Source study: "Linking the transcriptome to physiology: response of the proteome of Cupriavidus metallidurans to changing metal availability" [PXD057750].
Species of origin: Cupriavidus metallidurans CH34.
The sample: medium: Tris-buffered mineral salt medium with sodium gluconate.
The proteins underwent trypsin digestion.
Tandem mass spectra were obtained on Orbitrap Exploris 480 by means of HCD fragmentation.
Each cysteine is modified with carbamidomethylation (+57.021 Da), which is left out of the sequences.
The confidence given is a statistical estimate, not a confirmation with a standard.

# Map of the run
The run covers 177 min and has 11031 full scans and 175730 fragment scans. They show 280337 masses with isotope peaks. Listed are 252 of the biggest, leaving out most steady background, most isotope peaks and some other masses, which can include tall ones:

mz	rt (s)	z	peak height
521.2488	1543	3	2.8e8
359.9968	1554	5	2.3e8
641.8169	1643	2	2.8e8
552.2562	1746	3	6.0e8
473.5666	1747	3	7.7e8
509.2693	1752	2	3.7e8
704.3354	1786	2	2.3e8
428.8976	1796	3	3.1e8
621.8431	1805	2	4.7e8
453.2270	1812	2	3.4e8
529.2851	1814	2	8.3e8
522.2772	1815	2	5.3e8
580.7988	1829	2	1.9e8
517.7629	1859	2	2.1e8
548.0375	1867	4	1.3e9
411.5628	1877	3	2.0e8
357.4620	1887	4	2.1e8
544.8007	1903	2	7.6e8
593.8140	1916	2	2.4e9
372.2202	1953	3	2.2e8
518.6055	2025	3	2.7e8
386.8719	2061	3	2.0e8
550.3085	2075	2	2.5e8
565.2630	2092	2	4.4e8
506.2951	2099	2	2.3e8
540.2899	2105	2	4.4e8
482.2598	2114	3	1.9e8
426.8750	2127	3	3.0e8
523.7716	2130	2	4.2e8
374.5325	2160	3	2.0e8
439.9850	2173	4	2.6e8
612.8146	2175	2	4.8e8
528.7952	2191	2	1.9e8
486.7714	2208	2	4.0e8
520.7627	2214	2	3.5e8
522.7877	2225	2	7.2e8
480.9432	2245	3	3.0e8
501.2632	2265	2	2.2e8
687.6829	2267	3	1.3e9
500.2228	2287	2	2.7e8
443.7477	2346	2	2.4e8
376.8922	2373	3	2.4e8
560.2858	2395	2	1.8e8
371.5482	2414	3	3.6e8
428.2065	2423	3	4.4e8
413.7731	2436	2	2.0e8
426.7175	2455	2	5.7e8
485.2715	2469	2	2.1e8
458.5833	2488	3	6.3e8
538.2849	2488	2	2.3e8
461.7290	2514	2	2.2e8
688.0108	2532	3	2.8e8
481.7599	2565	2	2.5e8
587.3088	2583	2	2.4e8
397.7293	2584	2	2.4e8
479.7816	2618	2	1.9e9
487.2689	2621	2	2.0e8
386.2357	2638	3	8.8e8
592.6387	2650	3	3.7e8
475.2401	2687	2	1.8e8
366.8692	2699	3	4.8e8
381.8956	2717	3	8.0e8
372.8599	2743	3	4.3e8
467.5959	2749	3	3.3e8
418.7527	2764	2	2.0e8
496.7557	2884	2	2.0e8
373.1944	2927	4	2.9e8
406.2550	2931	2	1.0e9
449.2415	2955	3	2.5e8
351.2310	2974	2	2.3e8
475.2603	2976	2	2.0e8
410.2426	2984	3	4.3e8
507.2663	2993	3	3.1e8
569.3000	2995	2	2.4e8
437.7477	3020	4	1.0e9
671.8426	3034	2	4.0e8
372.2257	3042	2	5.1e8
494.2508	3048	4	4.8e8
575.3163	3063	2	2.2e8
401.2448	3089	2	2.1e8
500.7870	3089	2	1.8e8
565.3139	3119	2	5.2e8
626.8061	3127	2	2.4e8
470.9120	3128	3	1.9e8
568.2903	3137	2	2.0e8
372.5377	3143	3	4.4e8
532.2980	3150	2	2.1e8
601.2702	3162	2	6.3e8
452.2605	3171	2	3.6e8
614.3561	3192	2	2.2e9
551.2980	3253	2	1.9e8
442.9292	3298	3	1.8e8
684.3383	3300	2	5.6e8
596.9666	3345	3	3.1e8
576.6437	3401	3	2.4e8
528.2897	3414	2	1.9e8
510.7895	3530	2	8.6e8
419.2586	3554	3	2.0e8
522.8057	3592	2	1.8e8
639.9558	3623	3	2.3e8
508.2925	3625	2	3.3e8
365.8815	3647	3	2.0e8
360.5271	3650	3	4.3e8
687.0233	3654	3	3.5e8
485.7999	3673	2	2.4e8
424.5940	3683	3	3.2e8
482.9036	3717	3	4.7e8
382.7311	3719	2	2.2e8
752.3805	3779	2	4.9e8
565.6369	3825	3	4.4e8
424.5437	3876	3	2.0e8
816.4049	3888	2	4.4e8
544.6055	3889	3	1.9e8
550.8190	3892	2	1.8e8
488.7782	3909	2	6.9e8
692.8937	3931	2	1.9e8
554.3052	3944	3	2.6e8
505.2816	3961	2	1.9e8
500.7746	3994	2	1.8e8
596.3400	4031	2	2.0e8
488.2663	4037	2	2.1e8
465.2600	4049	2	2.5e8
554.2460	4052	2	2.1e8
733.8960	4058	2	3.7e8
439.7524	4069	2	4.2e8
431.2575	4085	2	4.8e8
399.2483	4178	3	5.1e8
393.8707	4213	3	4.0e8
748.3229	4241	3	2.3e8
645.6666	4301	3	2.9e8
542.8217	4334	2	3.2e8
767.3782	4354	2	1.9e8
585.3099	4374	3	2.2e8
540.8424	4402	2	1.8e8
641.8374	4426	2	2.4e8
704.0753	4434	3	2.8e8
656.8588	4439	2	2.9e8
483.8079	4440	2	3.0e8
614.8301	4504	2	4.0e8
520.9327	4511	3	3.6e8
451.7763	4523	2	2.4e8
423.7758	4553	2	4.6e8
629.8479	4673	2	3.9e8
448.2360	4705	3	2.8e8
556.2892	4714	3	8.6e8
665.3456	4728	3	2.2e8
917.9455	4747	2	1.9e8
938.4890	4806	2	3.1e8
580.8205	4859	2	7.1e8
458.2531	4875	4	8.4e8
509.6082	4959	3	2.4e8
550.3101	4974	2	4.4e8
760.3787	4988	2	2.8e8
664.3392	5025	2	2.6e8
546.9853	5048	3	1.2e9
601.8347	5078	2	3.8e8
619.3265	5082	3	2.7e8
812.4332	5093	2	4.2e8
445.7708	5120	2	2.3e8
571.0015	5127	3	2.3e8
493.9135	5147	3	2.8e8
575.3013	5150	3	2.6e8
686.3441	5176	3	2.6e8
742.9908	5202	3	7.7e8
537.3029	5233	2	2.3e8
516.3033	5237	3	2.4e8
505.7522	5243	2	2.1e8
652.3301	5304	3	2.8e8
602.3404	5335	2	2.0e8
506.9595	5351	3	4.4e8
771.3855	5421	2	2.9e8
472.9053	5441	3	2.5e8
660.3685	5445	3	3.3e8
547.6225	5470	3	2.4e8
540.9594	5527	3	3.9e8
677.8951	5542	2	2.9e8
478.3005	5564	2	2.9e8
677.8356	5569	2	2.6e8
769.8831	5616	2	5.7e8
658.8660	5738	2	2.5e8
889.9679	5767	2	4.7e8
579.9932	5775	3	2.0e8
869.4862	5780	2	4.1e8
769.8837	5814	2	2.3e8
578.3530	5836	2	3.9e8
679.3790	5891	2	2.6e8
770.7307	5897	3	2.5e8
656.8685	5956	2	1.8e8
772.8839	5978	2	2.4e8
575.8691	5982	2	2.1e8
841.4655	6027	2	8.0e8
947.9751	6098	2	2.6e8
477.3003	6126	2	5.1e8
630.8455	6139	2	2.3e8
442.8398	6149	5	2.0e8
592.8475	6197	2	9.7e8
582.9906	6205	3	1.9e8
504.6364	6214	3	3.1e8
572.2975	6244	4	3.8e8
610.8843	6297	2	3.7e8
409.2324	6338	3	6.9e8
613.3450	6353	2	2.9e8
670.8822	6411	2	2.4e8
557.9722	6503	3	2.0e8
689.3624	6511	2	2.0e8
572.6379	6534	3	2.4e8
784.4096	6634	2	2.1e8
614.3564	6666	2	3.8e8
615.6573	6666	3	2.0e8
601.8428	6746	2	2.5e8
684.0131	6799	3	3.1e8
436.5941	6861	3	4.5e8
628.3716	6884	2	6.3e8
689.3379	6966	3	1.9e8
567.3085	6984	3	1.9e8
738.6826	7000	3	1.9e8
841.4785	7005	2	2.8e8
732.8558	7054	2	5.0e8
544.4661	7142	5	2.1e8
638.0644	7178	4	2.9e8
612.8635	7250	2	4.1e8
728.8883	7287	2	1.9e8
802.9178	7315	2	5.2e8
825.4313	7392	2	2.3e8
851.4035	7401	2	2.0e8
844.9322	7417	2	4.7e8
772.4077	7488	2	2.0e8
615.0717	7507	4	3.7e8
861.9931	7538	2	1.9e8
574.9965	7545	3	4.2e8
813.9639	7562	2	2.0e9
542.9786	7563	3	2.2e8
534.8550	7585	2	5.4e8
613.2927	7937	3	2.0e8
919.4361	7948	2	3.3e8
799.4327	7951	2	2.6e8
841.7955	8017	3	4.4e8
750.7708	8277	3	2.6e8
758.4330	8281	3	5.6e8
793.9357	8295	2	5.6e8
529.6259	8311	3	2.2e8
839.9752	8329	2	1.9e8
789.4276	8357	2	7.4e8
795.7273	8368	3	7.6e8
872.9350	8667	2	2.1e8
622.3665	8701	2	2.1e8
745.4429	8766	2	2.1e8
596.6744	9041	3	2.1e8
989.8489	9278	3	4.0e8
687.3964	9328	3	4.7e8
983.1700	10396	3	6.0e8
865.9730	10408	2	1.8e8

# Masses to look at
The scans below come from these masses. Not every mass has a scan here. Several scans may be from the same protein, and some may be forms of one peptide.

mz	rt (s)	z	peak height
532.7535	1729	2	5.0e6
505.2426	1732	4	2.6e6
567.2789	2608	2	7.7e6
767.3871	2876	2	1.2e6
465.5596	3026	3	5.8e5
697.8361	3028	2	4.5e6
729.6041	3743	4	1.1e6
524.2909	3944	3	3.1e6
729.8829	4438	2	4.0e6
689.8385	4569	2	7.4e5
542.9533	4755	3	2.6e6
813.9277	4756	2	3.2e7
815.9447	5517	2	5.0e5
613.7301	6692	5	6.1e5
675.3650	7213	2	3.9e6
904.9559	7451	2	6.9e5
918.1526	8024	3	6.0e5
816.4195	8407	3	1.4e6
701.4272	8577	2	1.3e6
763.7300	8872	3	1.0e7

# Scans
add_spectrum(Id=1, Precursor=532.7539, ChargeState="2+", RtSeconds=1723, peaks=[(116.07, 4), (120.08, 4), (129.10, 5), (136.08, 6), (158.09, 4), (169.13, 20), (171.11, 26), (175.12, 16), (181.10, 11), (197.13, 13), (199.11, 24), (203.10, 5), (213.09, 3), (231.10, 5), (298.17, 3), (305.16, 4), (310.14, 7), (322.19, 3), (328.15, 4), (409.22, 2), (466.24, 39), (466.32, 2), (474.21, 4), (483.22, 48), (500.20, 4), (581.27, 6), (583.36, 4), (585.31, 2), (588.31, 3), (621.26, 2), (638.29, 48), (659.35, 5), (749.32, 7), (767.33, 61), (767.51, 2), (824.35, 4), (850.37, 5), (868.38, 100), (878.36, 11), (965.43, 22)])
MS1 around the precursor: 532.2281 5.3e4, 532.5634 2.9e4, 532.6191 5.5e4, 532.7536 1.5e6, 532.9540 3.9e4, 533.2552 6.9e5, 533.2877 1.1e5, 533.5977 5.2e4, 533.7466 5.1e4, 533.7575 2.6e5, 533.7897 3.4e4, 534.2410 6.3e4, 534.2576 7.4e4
Peak labels: 175.12 = y1+ +R, 322.19 = y2+ +F, 409.22 = y3+ +S, 466.24 = y4+ +G, 581.27 = y5+ +D, 638.29 = y6+ +G, 767.33 = y7+ +E, 868.38 = y8+ +T, 965.43 = y9+ +P, 483.22 = y9++, 197.13 = b2+ +VP, 298.17 = b3+ +T, 158.09 = y1-NH3+, 305.16 = y2-NH3+, 621.26 = y6-NH3+, 749.32 = y7-H2O+, 850.37 = y8-H2O+, 474.21 = y9-H2O++, 169.13 = a2+, 171.11 = internal-PT-CO, 181.10 = internal-PT-H2O, 199.11 = internal-PT, 203.10 = internal-TE-CO, 213.09 = internal-TE-H2O, 231.10 = internal-TE, 310.14 = internal-PTE-H2O, 328.15 = internal-PTE, 500.20 = internal-PTEGD, 120.08 = imm(F)
Peptide candidates: {"VPTEGDGSFR": "very strong"}
From: Protocatechuate (Dihydroxy benzoate) 3,4-dioxygenase, alpha subunit (pcaG, Q1LG44)

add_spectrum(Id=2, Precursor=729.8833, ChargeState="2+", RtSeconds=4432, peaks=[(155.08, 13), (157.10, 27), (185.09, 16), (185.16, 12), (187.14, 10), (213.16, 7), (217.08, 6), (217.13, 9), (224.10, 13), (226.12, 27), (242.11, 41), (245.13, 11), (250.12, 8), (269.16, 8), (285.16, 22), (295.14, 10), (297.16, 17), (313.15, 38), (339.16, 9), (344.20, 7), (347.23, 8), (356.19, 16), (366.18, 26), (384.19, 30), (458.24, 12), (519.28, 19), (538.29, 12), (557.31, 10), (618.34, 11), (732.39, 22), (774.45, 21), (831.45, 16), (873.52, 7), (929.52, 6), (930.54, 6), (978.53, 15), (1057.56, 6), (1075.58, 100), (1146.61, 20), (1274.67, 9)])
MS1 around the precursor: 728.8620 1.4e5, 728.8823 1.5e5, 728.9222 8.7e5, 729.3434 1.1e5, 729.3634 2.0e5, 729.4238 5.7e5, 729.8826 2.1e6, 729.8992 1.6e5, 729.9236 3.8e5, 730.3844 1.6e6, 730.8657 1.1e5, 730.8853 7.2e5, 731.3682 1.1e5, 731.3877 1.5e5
Peak labels: 347.23 = y3+ +TVK, 519.28 = y5+ +GD, 618.34 = y6+ +V, 732.39 = y7+ +N, 831.45 = y8+ +V, 978.53 = y9+ +F, 1075.58 = y10+ +P, 538.29 = y10++, 1146.61 = y11+ +A, 1274.67 = y13+ +GA, 185.09 = b2+ +SP, 242.11 = b3+ +G, 313.15 = b4+ +A, 384.19 = b5+ +A, 1057.56 = y10-H2O+, 224.10 = b3-H2O+, 295.14 = b4-H2O+, 366.18 = b5-H2O+, 157.10 = a2+, 285.16 = a4+, 356.19 = a5+, 155.08 = internal-PG, 217.08 = internal-DT, 217.13 = internal-PF-CO, 226.12 = internal-PGA, 245.13 = internal-PF, 297.16 = internal-PGAA, 344.20 = internal-PFV, 458.24 = internal-PFVN, 557.31 = internal-PFVNV
Peptide candidates: {"SPGAAPFVNVGDTVK": "very strong"}
From: Biotin carboxyl carrier protein of acetyl-CoA carboxylase (accB, Q1LIU0)

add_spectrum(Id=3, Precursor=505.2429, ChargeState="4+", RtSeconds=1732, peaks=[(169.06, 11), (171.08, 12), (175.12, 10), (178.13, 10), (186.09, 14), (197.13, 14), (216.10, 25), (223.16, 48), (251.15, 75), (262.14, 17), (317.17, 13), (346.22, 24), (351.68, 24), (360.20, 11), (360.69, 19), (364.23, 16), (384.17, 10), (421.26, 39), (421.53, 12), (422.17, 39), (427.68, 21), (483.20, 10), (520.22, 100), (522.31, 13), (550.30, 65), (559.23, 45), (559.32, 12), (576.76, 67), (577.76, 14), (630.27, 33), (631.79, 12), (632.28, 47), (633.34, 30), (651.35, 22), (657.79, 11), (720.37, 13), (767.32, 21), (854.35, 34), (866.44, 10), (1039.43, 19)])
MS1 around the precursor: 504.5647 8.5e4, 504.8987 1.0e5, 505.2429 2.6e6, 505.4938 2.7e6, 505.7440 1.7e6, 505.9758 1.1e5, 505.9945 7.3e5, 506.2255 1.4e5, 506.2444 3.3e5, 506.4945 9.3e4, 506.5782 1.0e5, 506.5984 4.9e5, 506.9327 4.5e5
Peak labels: 262.14 = y2+ +DK, 422.17 = y3+ +C, 559.23 = y4+ +H, 630.27 = y5+ +A, 767.32 = y6+ +H, 384.17 = y6++, 854.35 = y7+ +S, 427.68 = y7++, 1039.43 = y9+ +GQ, 520.22 = y9++, 576.76 = y10++ +L, 251.15 = b2+ +HL, 364.23 = b3+ +L, 421.26 = b4+ +G, 550.30 = b5+ +E, 651.35 = b6+ +T, 866.44 = b8+ +SQ, 483.20 = y8-NH3++, 631.79 = y11-H2O++, 632.28 = y11-NH3++, 346.22 = b3-H2O+, 633.34 = b6-H2O+, 317.17 = b6-H2O++, 720.37 = b7-H2O+, 360.69 = b7-H2O++, 223.16 = a2+, 522.31 = a5+, 186.09 = internal-GQ, 216.10 = internal-SQ
Peptide candidates: {"HLLGETSQLGQSHAHCDK": "very strong"}
From: Histidine ammonia-lyase (hutH, Q1LD67)

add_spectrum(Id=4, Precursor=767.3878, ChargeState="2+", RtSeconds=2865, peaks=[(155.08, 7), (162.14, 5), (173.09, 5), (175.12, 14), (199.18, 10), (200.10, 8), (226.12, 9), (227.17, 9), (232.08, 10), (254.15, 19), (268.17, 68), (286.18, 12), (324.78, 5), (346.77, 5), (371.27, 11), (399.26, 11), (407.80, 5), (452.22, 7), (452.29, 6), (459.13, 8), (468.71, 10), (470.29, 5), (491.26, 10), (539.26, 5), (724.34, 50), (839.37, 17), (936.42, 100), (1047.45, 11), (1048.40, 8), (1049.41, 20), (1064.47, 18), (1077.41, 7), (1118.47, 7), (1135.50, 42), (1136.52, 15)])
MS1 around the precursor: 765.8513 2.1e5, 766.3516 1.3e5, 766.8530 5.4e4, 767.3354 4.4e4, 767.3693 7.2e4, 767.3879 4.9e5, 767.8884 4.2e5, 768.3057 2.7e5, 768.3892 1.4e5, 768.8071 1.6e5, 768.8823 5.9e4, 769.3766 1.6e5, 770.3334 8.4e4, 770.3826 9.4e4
Peak labels: 175.12 = y1+ +R, 539.26 = y4+ +NSY, 724.34 = y6+ +GQ, 839.37 = y7+ +N(deam), 936.42 = y8+ +P, 468.71 = y8++, 1064.47 = y9+ +Q, 1135.50 = y10+ +A, 173.09 = b2+ +AT, 286.18 = b3+ +L, 399.26 = b4+ +I, 470.29 = b5+ +A, 1047.45 = y9-NH3+, 1118.47 = y10-NH3+, 155.08 = b2-H2O+, 268.17 = b3-H2O+, 452.29 = b5-H2O+, 371.27 = a4+, 199.18 = internal-LI-CO, 200.10 = internal-AQ, 226.12 = internal-QP, 227.17 = internal-LI
Peptide candidates: {"ATLIAQPN(deam)GQNSYR": "very strong"}
From: Protocatechuate (Dihydroxy benzoate) 3,4-dioxygenase, alpha subunit (pcaG, Q1LG44)

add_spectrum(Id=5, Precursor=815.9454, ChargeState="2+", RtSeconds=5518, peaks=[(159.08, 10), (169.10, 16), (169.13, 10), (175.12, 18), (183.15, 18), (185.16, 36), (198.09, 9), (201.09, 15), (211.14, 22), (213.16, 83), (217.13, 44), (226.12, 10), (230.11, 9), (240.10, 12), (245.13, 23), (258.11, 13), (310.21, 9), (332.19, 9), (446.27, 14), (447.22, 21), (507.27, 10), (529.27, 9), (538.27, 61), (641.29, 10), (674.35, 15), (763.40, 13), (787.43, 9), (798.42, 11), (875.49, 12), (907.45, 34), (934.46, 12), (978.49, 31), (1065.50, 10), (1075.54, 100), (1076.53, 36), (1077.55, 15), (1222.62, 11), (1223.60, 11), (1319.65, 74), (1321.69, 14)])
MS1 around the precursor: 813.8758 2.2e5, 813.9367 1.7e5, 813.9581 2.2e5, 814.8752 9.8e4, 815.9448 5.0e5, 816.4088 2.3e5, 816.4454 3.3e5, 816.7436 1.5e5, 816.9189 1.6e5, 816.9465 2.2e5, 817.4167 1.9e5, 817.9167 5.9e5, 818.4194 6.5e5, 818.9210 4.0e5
Peak labels: 175.12 = y1+ +R, 446.27 = y4+ +TVA, 763.40 = y7+ +TTD, 907.45 = y9+ +GS, 978.49 = y10+ +A, 1075.54 = y11+ +P, 538.27 = y11++, 1222.62 = y12+ +F, 1319.65 = y13+ +P, 213.16 = b2+ +IV, 529.27 = y11-H2O++, 185.16 = a2+, 169.10 = internal-PA, 217.13 = internal-PF-CO, 226.12 = internal-PAG, 245.13 = internal-PF
Peptide candidates: {"IVVPFPAGSTTDTVAR": "very strong"}
From: Extra-cytoplasmic solute receptor UPF0065 (bug, Q1LDE5)

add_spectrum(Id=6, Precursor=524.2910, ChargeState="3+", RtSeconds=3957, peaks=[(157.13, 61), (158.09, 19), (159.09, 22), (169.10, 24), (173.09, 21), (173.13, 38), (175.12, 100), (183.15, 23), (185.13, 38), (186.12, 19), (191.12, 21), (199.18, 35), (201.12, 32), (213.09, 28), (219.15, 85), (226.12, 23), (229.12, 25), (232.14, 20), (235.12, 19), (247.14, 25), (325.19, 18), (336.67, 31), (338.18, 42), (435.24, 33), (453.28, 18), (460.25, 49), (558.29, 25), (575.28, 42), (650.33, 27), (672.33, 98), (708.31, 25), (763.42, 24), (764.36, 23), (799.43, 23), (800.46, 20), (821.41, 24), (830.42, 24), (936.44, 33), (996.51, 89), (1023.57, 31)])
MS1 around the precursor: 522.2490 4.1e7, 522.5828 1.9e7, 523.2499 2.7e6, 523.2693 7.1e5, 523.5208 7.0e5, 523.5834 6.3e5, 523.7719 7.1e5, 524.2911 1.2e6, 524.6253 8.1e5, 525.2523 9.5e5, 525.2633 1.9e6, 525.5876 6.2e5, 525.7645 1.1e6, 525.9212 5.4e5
Peak labels: 175.12 = y1+ +R, 232.14 = y2+ +G, 460.25 = y4+ +VE, 575.28 = y5+ +D, 672.33 = y6+ +P, 336.67 = y6++, 996.51 = y10+, 247.14 = b2+ +FV, 800.46 = b8+, 158.09 = y1-NH3+, 219.15 = a2+, 173.13 = internal-VT-CO, 201.12 = internal-VT, 213.09 = internal-PD, 226.12 = internal-PGA, 229.12 = internal-VE, 325.19 = internal-PGAV
Peptide candidates: {"FVTVKPGAVPDVEGR": "very strong"}
From: Protocatechuate (Dihydroxy benzoate) 3,4-dioxygenase, alpha subunit (pcaG, Q1LG44)

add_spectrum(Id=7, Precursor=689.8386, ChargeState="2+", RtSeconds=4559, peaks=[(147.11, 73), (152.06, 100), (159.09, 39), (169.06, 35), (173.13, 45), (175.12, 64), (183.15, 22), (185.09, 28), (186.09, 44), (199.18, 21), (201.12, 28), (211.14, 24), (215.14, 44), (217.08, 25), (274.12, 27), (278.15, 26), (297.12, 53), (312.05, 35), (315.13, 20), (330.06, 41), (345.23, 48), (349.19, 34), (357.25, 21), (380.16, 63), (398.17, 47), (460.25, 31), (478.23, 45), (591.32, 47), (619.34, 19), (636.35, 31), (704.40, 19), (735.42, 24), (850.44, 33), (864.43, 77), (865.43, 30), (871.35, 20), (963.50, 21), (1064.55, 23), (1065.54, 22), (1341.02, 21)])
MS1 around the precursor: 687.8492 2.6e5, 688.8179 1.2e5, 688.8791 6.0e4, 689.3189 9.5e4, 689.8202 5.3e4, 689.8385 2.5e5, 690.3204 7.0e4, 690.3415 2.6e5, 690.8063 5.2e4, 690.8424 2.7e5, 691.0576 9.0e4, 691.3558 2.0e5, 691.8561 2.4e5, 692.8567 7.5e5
Peak labels: 147.11 = y1+ +K, 278.15 = y2+ +M, 349.19 = y3+ +A, 478.23 = y4+ +E, 591.32 = y5+ +I, 704.40 = y6+ +I, 864.43 = y7+ +C, 963.50 = y8+ +V, 1064.55 = y9+ +T, 315.13 = b3+ +EGQ, 169.06 = b2-H2O+, 297.12 = b3-H2O+, 398.17 = b4-H2O+
Peptide candidates: {"EGQTVCIIEAMK": "very strong"}
From: Biotin carboxyl carrier protein of acetyl-CoA carboxylase (accB, Q1LIU0)

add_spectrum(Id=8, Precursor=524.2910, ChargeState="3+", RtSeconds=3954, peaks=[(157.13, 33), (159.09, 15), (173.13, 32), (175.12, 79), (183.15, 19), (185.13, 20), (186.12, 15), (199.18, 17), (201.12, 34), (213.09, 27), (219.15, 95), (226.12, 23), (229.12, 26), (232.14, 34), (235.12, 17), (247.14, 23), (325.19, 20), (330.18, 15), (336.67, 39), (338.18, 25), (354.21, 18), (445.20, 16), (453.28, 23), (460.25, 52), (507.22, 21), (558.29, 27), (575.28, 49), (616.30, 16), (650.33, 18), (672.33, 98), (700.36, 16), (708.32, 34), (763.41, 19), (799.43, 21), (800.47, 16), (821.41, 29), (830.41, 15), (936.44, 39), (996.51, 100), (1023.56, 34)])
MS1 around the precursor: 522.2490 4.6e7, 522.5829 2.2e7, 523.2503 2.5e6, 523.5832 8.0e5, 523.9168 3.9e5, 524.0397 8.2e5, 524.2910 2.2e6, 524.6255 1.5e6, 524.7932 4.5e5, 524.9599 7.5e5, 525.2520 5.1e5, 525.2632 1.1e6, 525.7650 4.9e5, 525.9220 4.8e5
The same precursor as scan 6 and at about the same time. Shared peaks include that scan's b8+, y1+, y2+, y4+, y5+, y6+, y6++ and y10+.
Peak labels: 175.12 = y1+ +R, 232.14 = y2+ +G, 460.25 = y4+ +VE, 575.28 = y5+ +D, 672.33 = y6+ +P, 336.67 = y6++, 996.51 = y10+, 247.14 = b2+ +FV, 800.47 = b8+, 330.18 = b3-H2O+, 219.15 = a2+, 173.13 = internal-VT-CO, 201.12 = internal-VT, 213.09 = internal-PD, 226.12 = internal-PGA, 229.12 = internal-VE, 325.19 = internal-PGAV, 354.21 = internal-KPGA
Peptide candidates: {"FVTVKPGAVPDVEGR": "very strong"}
From: Protocatechuate (Dihydroxy benzoate) 3,4-dioxygenase, alpha subunit (pcaG, Q1LG44)

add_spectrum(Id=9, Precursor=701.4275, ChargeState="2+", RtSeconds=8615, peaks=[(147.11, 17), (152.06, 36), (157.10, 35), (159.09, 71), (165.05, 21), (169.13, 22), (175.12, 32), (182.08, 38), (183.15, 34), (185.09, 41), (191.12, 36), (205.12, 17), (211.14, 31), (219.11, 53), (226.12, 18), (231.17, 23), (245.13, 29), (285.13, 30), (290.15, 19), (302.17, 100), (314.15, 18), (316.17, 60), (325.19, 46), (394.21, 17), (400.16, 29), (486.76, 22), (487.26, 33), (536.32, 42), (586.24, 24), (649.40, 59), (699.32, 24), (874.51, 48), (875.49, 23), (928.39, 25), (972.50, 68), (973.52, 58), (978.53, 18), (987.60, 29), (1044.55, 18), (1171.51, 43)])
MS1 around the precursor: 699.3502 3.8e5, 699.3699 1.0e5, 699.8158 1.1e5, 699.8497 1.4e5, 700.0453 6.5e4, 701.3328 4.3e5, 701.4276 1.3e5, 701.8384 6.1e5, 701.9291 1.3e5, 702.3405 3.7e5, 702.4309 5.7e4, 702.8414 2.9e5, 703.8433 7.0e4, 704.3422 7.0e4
Peak labels: 205.12 = y2+ +SV, 302.17 = y3+ +P, 536.32 = b5+, 649.40 = b6+ +L, 874.51 = b9+ +PAG, 987.60 = b10+ +I, 226.12 = internal-PAG
Peptide candidates: {"HLTALLPAGILPSV": "strong"}
From: Histidine ammonia-lyase (hutH, Q1LD67)

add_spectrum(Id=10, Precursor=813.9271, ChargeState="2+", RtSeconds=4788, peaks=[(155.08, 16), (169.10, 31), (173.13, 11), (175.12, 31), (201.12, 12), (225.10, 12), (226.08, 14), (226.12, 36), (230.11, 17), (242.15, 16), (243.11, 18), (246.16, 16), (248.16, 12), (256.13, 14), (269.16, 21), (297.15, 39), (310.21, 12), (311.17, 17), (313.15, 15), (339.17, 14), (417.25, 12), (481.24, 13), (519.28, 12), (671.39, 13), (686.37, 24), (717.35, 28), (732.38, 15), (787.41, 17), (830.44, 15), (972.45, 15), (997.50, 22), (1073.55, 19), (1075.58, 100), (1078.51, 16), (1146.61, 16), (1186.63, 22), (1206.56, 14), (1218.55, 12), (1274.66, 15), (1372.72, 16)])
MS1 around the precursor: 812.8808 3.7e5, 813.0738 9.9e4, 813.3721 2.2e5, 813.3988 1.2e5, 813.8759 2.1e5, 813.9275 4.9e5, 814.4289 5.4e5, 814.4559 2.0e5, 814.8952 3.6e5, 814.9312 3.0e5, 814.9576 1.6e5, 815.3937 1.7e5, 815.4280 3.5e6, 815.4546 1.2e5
Compared with scan 2, this peptide measures about 168.09 Da heavier. The peaks in common include that scan's y5+, y7+, y10+, y11+ and y13+. Moved by the same mass: that scan's b4+ to 481.24 (b6+ here).
Peak labels: 519.28 = y5+, 732.38 = y7+ +NV, 1075.58 = y10+ +PFV, 1146.61 = y11+ +A, 1274.66 = y13+ +GA, 686.37 = y14++ +P, 169.10 = b2+ +AP, 256.13 = b3+ +S, 481.24 = b6+ +PGA, 226.12 = internal-PGA, 297.15 = internal-PGAA, 313.15 = internal-SPGA, 339.17 = internal-PSPG
Peptide candidates: {"APSPGAAPFVNVGDTVK": "strong"}
From: Biotin carboxyl carrier protein of acetyl-CoA carboxylase (accB, Q1LIU0)

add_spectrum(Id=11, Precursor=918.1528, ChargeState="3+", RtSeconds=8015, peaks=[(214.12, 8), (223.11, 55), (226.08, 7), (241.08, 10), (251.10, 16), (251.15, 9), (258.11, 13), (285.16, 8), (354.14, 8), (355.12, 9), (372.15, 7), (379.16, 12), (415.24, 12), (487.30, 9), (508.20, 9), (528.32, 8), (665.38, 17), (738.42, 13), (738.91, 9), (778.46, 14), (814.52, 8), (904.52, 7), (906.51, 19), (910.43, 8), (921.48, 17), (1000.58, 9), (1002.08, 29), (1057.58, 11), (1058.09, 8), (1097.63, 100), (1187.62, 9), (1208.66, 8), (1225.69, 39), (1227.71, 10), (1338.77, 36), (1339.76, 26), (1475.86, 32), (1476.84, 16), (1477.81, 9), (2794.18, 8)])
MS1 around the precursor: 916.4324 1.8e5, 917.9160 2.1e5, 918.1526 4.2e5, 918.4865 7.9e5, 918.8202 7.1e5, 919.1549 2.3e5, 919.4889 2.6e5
Peak labels: 487.30 = y4+, 814.52 = y7+ +LTL, 1000.58 = y9+ +GE, 1097.63 = y10+ +P, 1225.69 = y11+ +Q, 1338.77 = y12+ +L, 1475.86 = y13+ +H, 738.42 = y13++, 1002.08 = y18++, 251.10 = b2+ +SY, 379.16 = b3+ +Q, 508.20 = b4+ +E, 1208.66 = y11-NH3+, 1057.58 = y19-NH3++, 223.11 = a2+, 251.15 = internal-LH, 258.11 = internal-QE, 354.14 = internal-QEN-H2O, 372.15 = internal-QEN, 415.24 = internal-PVFA, 528.32 = internal-PVFAL, 665.38 = internal-PVFALH
Peptide candidates: {"SYQENQPVFALHLQPGELTLAQLR": "strong"}
From: Histidine ammonia-lyase (hutH, Q1LD67)

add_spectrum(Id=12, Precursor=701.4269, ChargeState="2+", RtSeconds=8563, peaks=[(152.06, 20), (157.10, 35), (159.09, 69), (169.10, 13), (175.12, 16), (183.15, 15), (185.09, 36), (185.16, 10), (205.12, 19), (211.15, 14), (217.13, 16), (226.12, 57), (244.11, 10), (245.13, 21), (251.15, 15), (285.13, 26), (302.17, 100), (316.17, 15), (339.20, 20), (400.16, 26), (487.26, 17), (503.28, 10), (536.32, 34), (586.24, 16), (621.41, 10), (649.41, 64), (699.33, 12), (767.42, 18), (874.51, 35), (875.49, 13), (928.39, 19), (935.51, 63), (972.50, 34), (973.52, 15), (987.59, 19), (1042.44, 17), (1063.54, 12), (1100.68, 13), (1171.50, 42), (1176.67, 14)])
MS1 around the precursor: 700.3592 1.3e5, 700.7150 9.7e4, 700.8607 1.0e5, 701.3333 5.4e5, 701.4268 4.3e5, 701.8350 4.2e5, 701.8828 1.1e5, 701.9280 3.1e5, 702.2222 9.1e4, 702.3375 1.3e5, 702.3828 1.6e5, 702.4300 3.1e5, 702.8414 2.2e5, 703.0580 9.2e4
The same precursor as scan 9. Recurring here: scan 9's b5+, b6+, b9+, b10+, y2+ and y3+.
Peak labels: 205.12 = y2+ +SV, 302.17 = y3+ +P, 251.15 = b2+ +HL, 536.32 = b5+ +TAL, 649.41 = b6+ +L, 874.51 = b9+ +PAG, 987.59 = b10+ +I, 1100.68 = b11+ +L, 621.41 = a6+, 226.12 = internal-PAG, 339.20 = internal-LPAG
Peptide candidates: {"HLTALLPAGILPSV": "very strong"}
From: Histidine ammonia-lyase (hutH, Q1LD67)

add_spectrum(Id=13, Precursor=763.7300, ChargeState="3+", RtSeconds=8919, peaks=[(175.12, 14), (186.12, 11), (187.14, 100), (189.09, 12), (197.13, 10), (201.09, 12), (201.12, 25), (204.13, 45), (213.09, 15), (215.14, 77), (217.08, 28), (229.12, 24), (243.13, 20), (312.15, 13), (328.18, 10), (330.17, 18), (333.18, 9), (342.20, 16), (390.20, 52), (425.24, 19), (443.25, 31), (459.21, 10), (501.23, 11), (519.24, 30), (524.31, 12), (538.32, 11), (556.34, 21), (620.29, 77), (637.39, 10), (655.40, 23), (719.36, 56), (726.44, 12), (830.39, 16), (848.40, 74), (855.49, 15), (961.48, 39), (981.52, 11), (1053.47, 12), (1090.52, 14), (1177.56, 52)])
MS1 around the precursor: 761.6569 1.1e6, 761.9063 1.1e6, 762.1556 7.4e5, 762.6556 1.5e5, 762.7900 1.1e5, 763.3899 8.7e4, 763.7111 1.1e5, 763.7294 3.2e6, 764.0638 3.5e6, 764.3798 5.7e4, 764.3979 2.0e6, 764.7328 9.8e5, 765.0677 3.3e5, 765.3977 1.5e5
Peak labels: 204.13 = y2+ +GK, 333.18 = y3+ +E, 390.20 = y4+ +G, 519.24 = y5+ +E, 620.29 = y6+ +T, 719.36 = y7+ +V, 848.40 = y8+ +E, 961.48 = y9+ +L, 1090.52 = y10+ +E, 1177.56 = y11+ +S, 215.14 = b2+ +TL, 443.25 = b4+ +ID, 556.34 = b5+ +L, 655.40 = b6+ +V, 726.44 = b7+ +A, 855.49 = b8+ +E, 186.12 = y2-H2O+, 501.23 = y5-H2O+, 830.39 = y8-H2O+, 197.13 = b2-H2O+, 425.24 = b4-H2O+, 538.32 = b5-H2O+, 637.39 = b6-H2O+, 981.52 = b10-H2O+, 187.14 = a2+, 189.09 = internal-ES-CO, 201.09 = internal-AE, 201.12 = internal-IS, 217.08 = internal-ES, 229.12 = internal-ID, 243.13 = internal-EL, 312.15 = internal-ISE-H2O, 330.17 = internal-ISE, 342.20 = internal-LID, 459.21 = internal-SELE
Peptide candidates: {"TLIDLVAESGISELEVTEGEGK": "very strong"}
From: Biotin carboxyl carrier protein of acetyl-CoA carboxylase (accB, Q1LIU0)

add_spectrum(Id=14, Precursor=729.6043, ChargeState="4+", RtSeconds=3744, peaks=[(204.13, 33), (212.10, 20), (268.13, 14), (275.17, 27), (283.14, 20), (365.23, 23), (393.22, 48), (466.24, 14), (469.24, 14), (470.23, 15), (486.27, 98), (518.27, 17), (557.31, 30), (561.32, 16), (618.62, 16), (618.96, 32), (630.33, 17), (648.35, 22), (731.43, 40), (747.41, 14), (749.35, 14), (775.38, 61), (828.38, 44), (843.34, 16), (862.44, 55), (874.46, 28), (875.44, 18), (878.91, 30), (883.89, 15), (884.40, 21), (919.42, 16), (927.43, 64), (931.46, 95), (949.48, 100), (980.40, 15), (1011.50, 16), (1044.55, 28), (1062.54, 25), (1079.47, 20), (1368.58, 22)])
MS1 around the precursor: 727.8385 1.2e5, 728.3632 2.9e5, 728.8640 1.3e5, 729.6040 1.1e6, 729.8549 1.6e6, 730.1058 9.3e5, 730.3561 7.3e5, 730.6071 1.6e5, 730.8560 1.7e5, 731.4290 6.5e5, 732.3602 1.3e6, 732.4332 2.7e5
Peak labels: 204.13 = y2+ +GK, 275.17 = y3+ +A, 486.27 = y5+ +PN, 557.31 = y6+ +A, 775.38 = y8+ +SM, 874.46 = y9+ +V, 1011.50 = y10+ +H, 749.35 = y14++, 828.38 = y16++ +SA, 878.91 = y17++ +T, 927.43 = y18++ +P, 618.62 = y18+++, 393.22 = b4+, 561.32 = b6+ +PA, 648.35 = b7+ +S, 747.41 = b8+ +V, 862.44 = b9+ +D, 949.48 = b10+ +S, 469.24 = y5-NH3+, 630.33 = b7-H2O+, 931.46 = b10-H2O+, 466.24 = b10-H2O++, 1044.55 = b11-H2O+, 365.23 = a4+, 212.10 = internal-PN, 283.14 = internal-APN, 618.96 = y18+++ iso1
Peptide candidates: {"ALAHPASVDSLPTSANQEDHVSMAPNAGK": "very strong"}
From: Histidine ammonia-lyase (hutH, Q1LD67)

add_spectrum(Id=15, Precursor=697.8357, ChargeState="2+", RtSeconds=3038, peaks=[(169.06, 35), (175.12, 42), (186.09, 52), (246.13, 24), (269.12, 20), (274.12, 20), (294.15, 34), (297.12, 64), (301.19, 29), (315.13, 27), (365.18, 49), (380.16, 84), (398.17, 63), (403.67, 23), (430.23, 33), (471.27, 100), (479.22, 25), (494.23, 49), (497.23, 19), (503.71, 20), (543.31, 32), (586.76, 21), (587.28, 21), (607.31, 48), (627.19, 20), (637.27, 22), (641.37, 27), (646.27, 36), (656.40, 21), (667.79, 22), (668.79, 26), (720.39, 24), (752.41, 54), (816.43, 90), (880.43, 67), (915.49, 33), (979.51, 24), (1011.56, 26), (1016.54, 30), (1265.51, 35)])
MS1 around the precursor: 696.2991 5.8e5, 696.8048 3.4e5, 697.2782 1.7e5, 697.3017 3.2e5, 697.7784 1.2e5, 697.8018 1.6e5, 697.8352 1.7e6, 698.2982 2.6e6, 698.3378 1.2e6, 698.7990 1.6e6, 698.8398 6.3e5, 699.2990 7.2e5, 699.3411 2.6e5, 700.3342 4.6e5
Against scan 7, this peptide measures about 15.99 Da heavier. Shared peaks include scan 7's b3+. Moved by the same mass: scan 7's y2+ to 294.15, y3+ to 365.18, y4+ to 494.23, y5+ to 607.31, y6+ to 720.39.
Peak labels: 294.15 = y2+ +M(ox)K, 365.18 = y3+ +A, 494.23 = y4+ +E, 607.31 = y5+ +I, 720.39 = y6+ +I, 880.43 = y7+ +C, 315.13 = b3+ +EGQ, 301.19 = y3-CH4SO+, 543.31 = y5-CH4SO+, 656.40 = y6-CH4SO+, 816.43 = y7-CH4SO+, 915.49 = y8-CH4SO+, 1016.54 = y9-CH4SO+, 169.06 = b2-H2O+, 297.12 = b3-H2O+, 398.17 = b4-H2O+, 497.23 = b5-H2O+
Peptide candidates: {"EGQTVCIIEAM(ox)K": "very strong"}
From: Biotin carboxyl carrier protein of acetyl-CoA carboxylase (accB, Q1LIU0)

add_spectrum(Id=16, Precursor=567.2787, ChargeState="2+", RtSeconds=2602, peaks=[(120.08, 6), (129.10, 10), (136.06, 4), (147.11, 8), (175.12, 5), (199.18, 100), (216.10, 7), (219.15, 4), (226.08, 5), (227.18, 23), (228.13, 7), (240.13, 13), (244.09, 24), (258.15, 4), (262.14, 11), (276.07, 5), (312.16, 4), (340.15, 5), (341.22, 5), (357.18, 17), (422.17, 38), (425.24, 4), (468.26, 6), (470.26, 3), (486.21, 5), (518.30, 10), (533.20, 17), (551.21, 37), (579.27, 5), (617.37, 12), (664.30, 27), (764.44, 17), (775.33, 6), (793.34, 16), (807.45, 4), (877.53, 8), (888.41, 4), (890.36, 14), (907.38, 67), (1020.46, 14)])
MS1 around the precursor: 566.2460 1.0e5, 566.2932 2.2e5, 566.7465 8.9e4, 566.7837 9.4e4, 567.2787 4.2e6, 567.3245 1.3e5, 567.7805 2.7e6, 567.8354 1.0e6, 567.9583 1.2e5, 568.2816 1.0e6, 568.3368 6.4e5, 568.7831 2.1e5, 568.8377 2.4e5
Peak labels: 147.11 = y1+ +K, 262.14 = y2+ +D, 422.17 = y3+ +C, 551.21 = y4+ +E, 664.30 = y5+ +I, 793.34 = y6+ +E, 907.38 = y7+ +N, 1020.46 = y8+ +L, 227.18 = b2+ +LL, 341.22 = b3+ +N, 470.26 = b4+ +E, 129.10 = y1-H2O+, 533.20 = y4-H2O+, 775.33 = y6-H2O+, 890.36 = y7-NH3+, 199.18 = a2+, 216.10 = internal-NE-CO, 226.08 = internal-NE-H2O, 228.13 = internal-LN, 244.09 = internal-NE, 276.07 = internal-CD, 357.18 = internal-LNE
Peptide candidates: {"LLNEIECDK": "very strong"}
From: Biotin carboxyl carrier protein of acetyl-CoA carboxylase (accB, Q1LIU0)

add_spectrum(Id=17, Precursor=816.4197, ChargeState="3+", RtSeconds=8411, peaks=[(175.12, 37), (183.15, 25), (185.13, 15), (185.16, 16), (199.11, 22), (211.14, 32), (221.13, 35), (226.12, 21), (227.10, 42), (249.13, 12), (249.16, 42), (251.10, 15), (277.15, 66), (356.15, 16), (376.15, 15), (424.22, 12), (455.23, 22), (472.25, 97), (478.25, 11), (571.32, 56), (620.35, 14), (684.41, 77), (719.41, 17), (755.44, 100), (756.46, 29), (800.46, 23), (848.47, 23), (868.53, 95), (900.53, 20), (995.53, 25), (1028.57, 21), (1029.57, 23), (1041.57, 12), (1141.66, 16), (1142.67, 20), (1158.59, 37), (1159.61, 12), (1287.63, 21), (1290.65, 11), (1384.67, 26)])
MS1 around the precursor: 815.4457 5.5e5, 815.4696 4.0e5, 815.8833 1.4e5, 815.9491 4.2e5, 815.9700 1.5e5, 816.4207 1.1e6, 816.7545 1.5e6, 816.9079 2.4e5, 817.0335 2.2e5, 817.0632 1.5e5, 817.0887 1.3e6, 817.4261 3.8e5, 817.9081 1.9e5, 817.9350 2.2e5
Peak labels: 175.12 = y1+ +R, 472.25 = y4+ +PAE, 571.32 = y5+ +V, 684.41 = y6+ +L, 755.44 = y7+ +A, 868.53 = y8+ +L, 277.15 = b2+ +IY, 424.22 = b3+ +F, 455.23 = y4-NH3+, 249.16 = a2+, 185.13 = internal-LA, 199.11 = internal-PE-CO, 227.10 = internal-PE, 356.15 = internal-PEE
Peptide candidates: {"IYFPEETTANAADGVLALVPAER": "strong"}
From: Protocatechuate (Dihydroxy benzoate) 3,4-dioxygenase, alpha subunit (pcaG, Q1LG44)
Likely also present: TFPEYFEVFAGVAR (2+), giving 620.35 = y6+, 848.47 = y8+, 995.53 = y9+, 1158.59 = y10+, 1287.63 = y11+

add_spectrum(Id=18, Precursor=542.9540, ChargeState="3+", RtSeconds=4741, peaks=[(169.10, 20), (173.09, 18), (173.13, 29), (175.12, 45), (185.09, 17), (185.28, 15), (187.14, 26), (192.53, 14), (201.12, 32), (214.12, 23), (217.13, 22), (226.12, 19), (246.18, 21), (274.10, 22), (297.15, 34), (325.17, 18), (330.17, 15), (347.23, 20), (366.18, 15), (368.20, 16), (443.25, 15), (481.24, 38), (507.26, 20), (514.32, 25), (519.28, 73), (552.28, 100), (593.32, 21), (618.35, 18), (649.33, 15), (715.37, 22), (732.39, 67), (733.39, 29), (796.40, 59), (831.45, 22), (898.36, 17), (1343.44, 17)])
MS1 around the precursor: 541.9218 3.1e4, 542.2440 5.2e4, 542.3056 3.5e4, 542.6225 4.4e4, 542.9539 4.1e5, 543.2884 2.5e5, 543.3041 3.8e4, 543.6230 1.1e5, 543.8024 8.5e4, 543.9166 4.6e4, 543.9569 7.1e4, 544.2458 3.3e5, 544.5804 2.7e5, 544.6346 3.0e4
Same neutral mass as scan 10, at another charge. Recurring here: scan 10's b2+, b6+, y5+ and y7+.
Peak labels: 246.18 = y2+ +VK, 347.23 = y3+ +T, 519.28 = y5+ +GD, 618.35 = y6+ +V, 732.39 = y7+ +N, 831.45 = y8+ +V, 169.10 = b2+ +AP, 481.24 = b6+, 552.28 = b7+ +A, 649.33 = b8+ +P, 796.40 = b9+ +F, 715.37 = y7-NH3+, 173.13 = internal-TV-CO, 185.09 = internal-PS, 201.12 = internal-TV, 214.12 = internal-VN, 226.12 = internal-PGA, 274.10 = internal-GDT, 297.15 = internal-PGAA
Peptide candidates: {"APSPGAAPFVNVGDTVK": "very strong"}
From: Biotin carboxyl carrier protein of acetyl-CoA carboxylase (accB, Q1LIU0)

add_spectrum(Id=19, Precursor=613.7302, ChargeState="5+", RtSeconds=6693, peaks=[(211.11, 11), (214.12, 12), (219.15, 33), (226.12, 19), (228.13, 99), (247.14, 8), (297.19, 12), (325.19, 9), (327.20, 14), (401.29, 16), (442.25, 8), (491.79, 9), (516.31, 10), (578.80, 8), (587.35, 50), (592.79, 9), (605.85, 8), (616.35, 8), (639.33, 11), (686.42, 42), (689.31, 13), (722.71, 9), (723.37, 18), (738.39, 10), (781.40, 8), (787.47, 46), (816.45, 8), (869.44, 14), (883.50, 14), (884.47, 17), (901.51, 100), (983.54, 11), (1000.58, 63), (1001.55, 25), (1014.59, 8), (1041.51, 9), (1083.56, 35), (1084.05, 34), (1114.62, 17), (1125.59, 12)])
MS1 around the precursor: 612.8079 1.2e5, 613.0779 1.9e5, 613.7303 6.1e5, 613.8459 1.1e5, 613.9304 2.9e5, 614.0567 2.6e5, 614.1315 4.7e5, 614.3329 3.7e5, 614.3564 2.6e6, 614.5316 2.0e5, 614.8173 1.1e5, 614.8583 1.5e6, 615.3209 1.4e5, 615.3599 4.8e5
Peak labels: 639.33 = y5+, 738.39 = y6+ +V, 869.44 = y7+ +M, 1083.56 = y19++, 722.71 = y19+++, 247.14 = b2+ +FV, 605.85 = b12++, 816.45 = b16-H2O++, 219.15 = a2+
Peptide candidates: {"FVTVKPGAVPDVEGRPQAPHIMVSVFMR": "weak"}
From: Protocatechuate (Dihydroxy benzoate) 3,4-dioxygenase, alpha subunit (pcaG, Q1LG44), if the peptide is right
Likely also present: LNVNTVADLLR (2+), giving 228.13 = b2+, 327.20 = b3+, 401.29 = y3+, 516.31 = y4+, 587.35 = y5+, 686.42 = y6+, 787.47 = y7+, 901.51 = y8+, 1000.58 = y9+, 1114.62 = y10+

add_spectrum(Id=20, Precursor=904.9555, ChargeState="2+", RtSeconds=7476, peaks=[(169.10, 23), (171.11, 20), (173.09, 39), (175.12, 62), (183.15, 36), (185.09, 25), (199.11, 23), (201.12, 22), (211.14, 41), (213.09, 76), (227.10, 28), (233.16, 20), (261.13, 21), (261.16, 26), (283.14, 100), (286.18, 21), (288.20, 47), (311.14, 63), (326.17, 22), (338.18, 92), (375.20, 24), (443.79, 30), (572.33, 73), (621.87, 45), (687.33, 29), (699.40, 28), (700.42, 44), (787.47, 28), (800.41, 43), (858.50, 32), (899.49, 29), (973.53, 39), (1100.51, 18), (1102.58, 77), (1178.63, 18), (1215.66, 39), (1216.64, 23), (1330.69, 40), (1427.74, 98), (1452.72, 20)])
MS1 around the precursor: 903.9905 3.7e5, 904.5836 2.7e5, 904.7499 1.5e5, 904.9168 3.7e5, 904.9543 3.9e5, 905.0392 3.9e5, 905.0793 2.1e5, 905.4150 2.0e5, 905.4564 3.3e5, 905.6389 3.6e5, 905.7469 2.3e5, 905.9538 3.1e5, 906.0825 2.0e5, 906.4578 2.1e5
Peak labels: 175.12 = y1+ +R, 375.20 = y3+ +AE, 787.47 = y7+, 858.50 = y8+ +A, 973.53 = y9+ +D, 1102.58 = y10+ +E, 1215.66 = y11+ +I, 1330.69 = y12+ +D, 1427.74 = y13+ +P, 311.14 = b2+ +YF, 283.14 = a2+, 326.17 = internal-PDI
Peptide candidates: {"YFAPDIEDASVLIAER": "very strong"}
From: Histidine ammonia-lyase (hutH, Q1LD67)

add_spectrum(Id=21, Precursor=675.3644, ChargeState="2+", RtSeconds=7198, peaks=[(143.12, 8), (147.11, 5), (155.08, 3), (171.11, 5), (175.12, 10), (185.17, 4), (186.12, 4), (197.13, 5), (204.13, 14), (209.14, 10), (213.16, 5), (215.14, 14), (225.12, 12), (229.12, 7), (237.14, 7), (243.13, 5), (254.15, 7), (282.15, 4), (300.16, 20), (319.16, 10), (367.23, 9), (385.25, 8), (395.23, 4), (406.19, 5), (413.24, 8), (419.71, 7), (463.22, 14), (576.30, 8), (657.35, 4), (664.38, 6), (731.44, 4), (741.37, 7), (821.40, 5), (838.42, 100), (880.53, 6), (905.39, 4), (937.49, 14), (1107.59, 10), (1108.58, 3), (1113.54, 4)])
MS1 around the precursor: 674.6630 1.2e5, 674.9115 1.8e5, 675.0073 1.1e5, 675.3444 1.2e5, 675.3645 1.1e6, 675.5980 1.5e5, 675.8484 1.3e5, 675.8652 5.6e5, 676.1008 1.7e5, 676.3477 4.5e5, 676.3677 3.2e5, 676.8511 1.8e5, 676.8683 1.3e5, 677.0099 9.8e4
Peak labels: 175.12 = y1+ +R, 741.37 = y7+, 838.42 = y8+ +P, 419.71 = y8++, 937.49 = y9+ +V, 1107.59 = y11+ +GL, 243.13 = b2+ +EL, 300.16 = b3+ +G, 413.24 = b4+ +L, 821.40 = y8-NH3+, 225.12 = b2-H2O+, 282.15 = b3-H2O+, 395.23 = b4-H2O+, 215.14 = a2+, 385.25 = a4+, 143.12 = internal-LG-CO, 155.08 = internal-PG, 171.11 = internal-LG, 185.17 = internal-LV-CO, 197.13 = internal-VP, 213.16 = internal-LV, 254.15 = internal-VPG, 367.23 = internal-GLVP
Peptide candidates: {"ELGLVPGFTGFGR": "very strong"}
From: Protocatechuate (Dihydroxy benzoate) 3,4-dioxygenase, alpha subunit (pcaG, Q1LG44)

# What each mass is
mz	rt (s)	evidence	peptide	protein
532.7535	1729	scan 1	VPTEGDGSFR	pcaG
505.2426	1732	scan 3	HLLGETSQLGQSHAHCDK	hutH
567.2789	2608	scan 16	LLNEIECDK	accB
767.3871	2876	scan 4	ATLIAQPN(deam)GQNSYR	pcaG
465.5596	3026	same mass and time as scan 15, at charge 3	EGQTVCIIEAM(ox)K	accB
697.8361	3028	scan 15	EGQTVCIIEAM(ox)K	accB
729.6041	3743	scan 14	ALAHPASVDSLPTSANQEDHVSMAPNAGK	hutH
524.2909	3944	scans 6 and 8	FVTVKPGAVPDVEGR	pcaG
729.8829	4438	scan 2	SPGAAPFVNVGDTVK	accB
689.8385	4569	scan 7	EGQTVCIIEAMK	accB
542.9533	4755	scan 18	APSPGAAPFVNVGDTVK	accB
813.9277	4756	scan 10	APSPGAAPFVNVGDTVK	accB
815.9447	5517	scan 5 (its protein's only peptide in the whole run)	IVVPFPAGSTTDTVAR	bug (rests on one peptide)
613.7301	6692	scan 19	FVTVKPGAVPDVEGRPQAPHIMVSVFMR (uncertain)	pcaG, if the peptide is right
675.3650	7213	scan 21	ELGLVPGFTGFGR	pcaG
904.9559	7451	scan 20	YFAPDIEDASVLIAER	hutH
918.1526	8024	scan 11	SYQENQPVFALHLQPGELTLAQLR	hutH
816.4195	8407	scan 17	IYFPEETTANAADGVLALVPAER	pcaG
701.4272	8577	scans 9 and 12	HLTALLPAGILPSV	hutH
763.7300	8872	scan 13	TLIDLVAESGISELEVTEGEGK	accB

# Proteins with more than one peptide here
- Scans 1, 4, 6, 8, 17 and 21: 5 peptides of Protocatechuate (Dihydroxy benzoate) 3,4-dioxygenase, alpha subunit (pcaG, Q1LG44). These scans cover residues 76-113, 136-158 and 160-173 of its 189 residues. Scan 19 may belong here too.
- Scans 2, 7, 10, 13, 15, 16 and 18: 5 peptides of Biotin carboxyl carrier protein of acetyl-CoA carboxylase (accB, Q1LIU0). These scans cover residues 8-29 and 91-128 of its 153 residues.
- Scans 3, 9, 11, 12, 14 and 20: 5 peptides of Histidine ammonia-lyase (hutH, Q1LD67). These scans cover residues 2-25, 267-284, 406-434 and 489-518 of its 518 residues.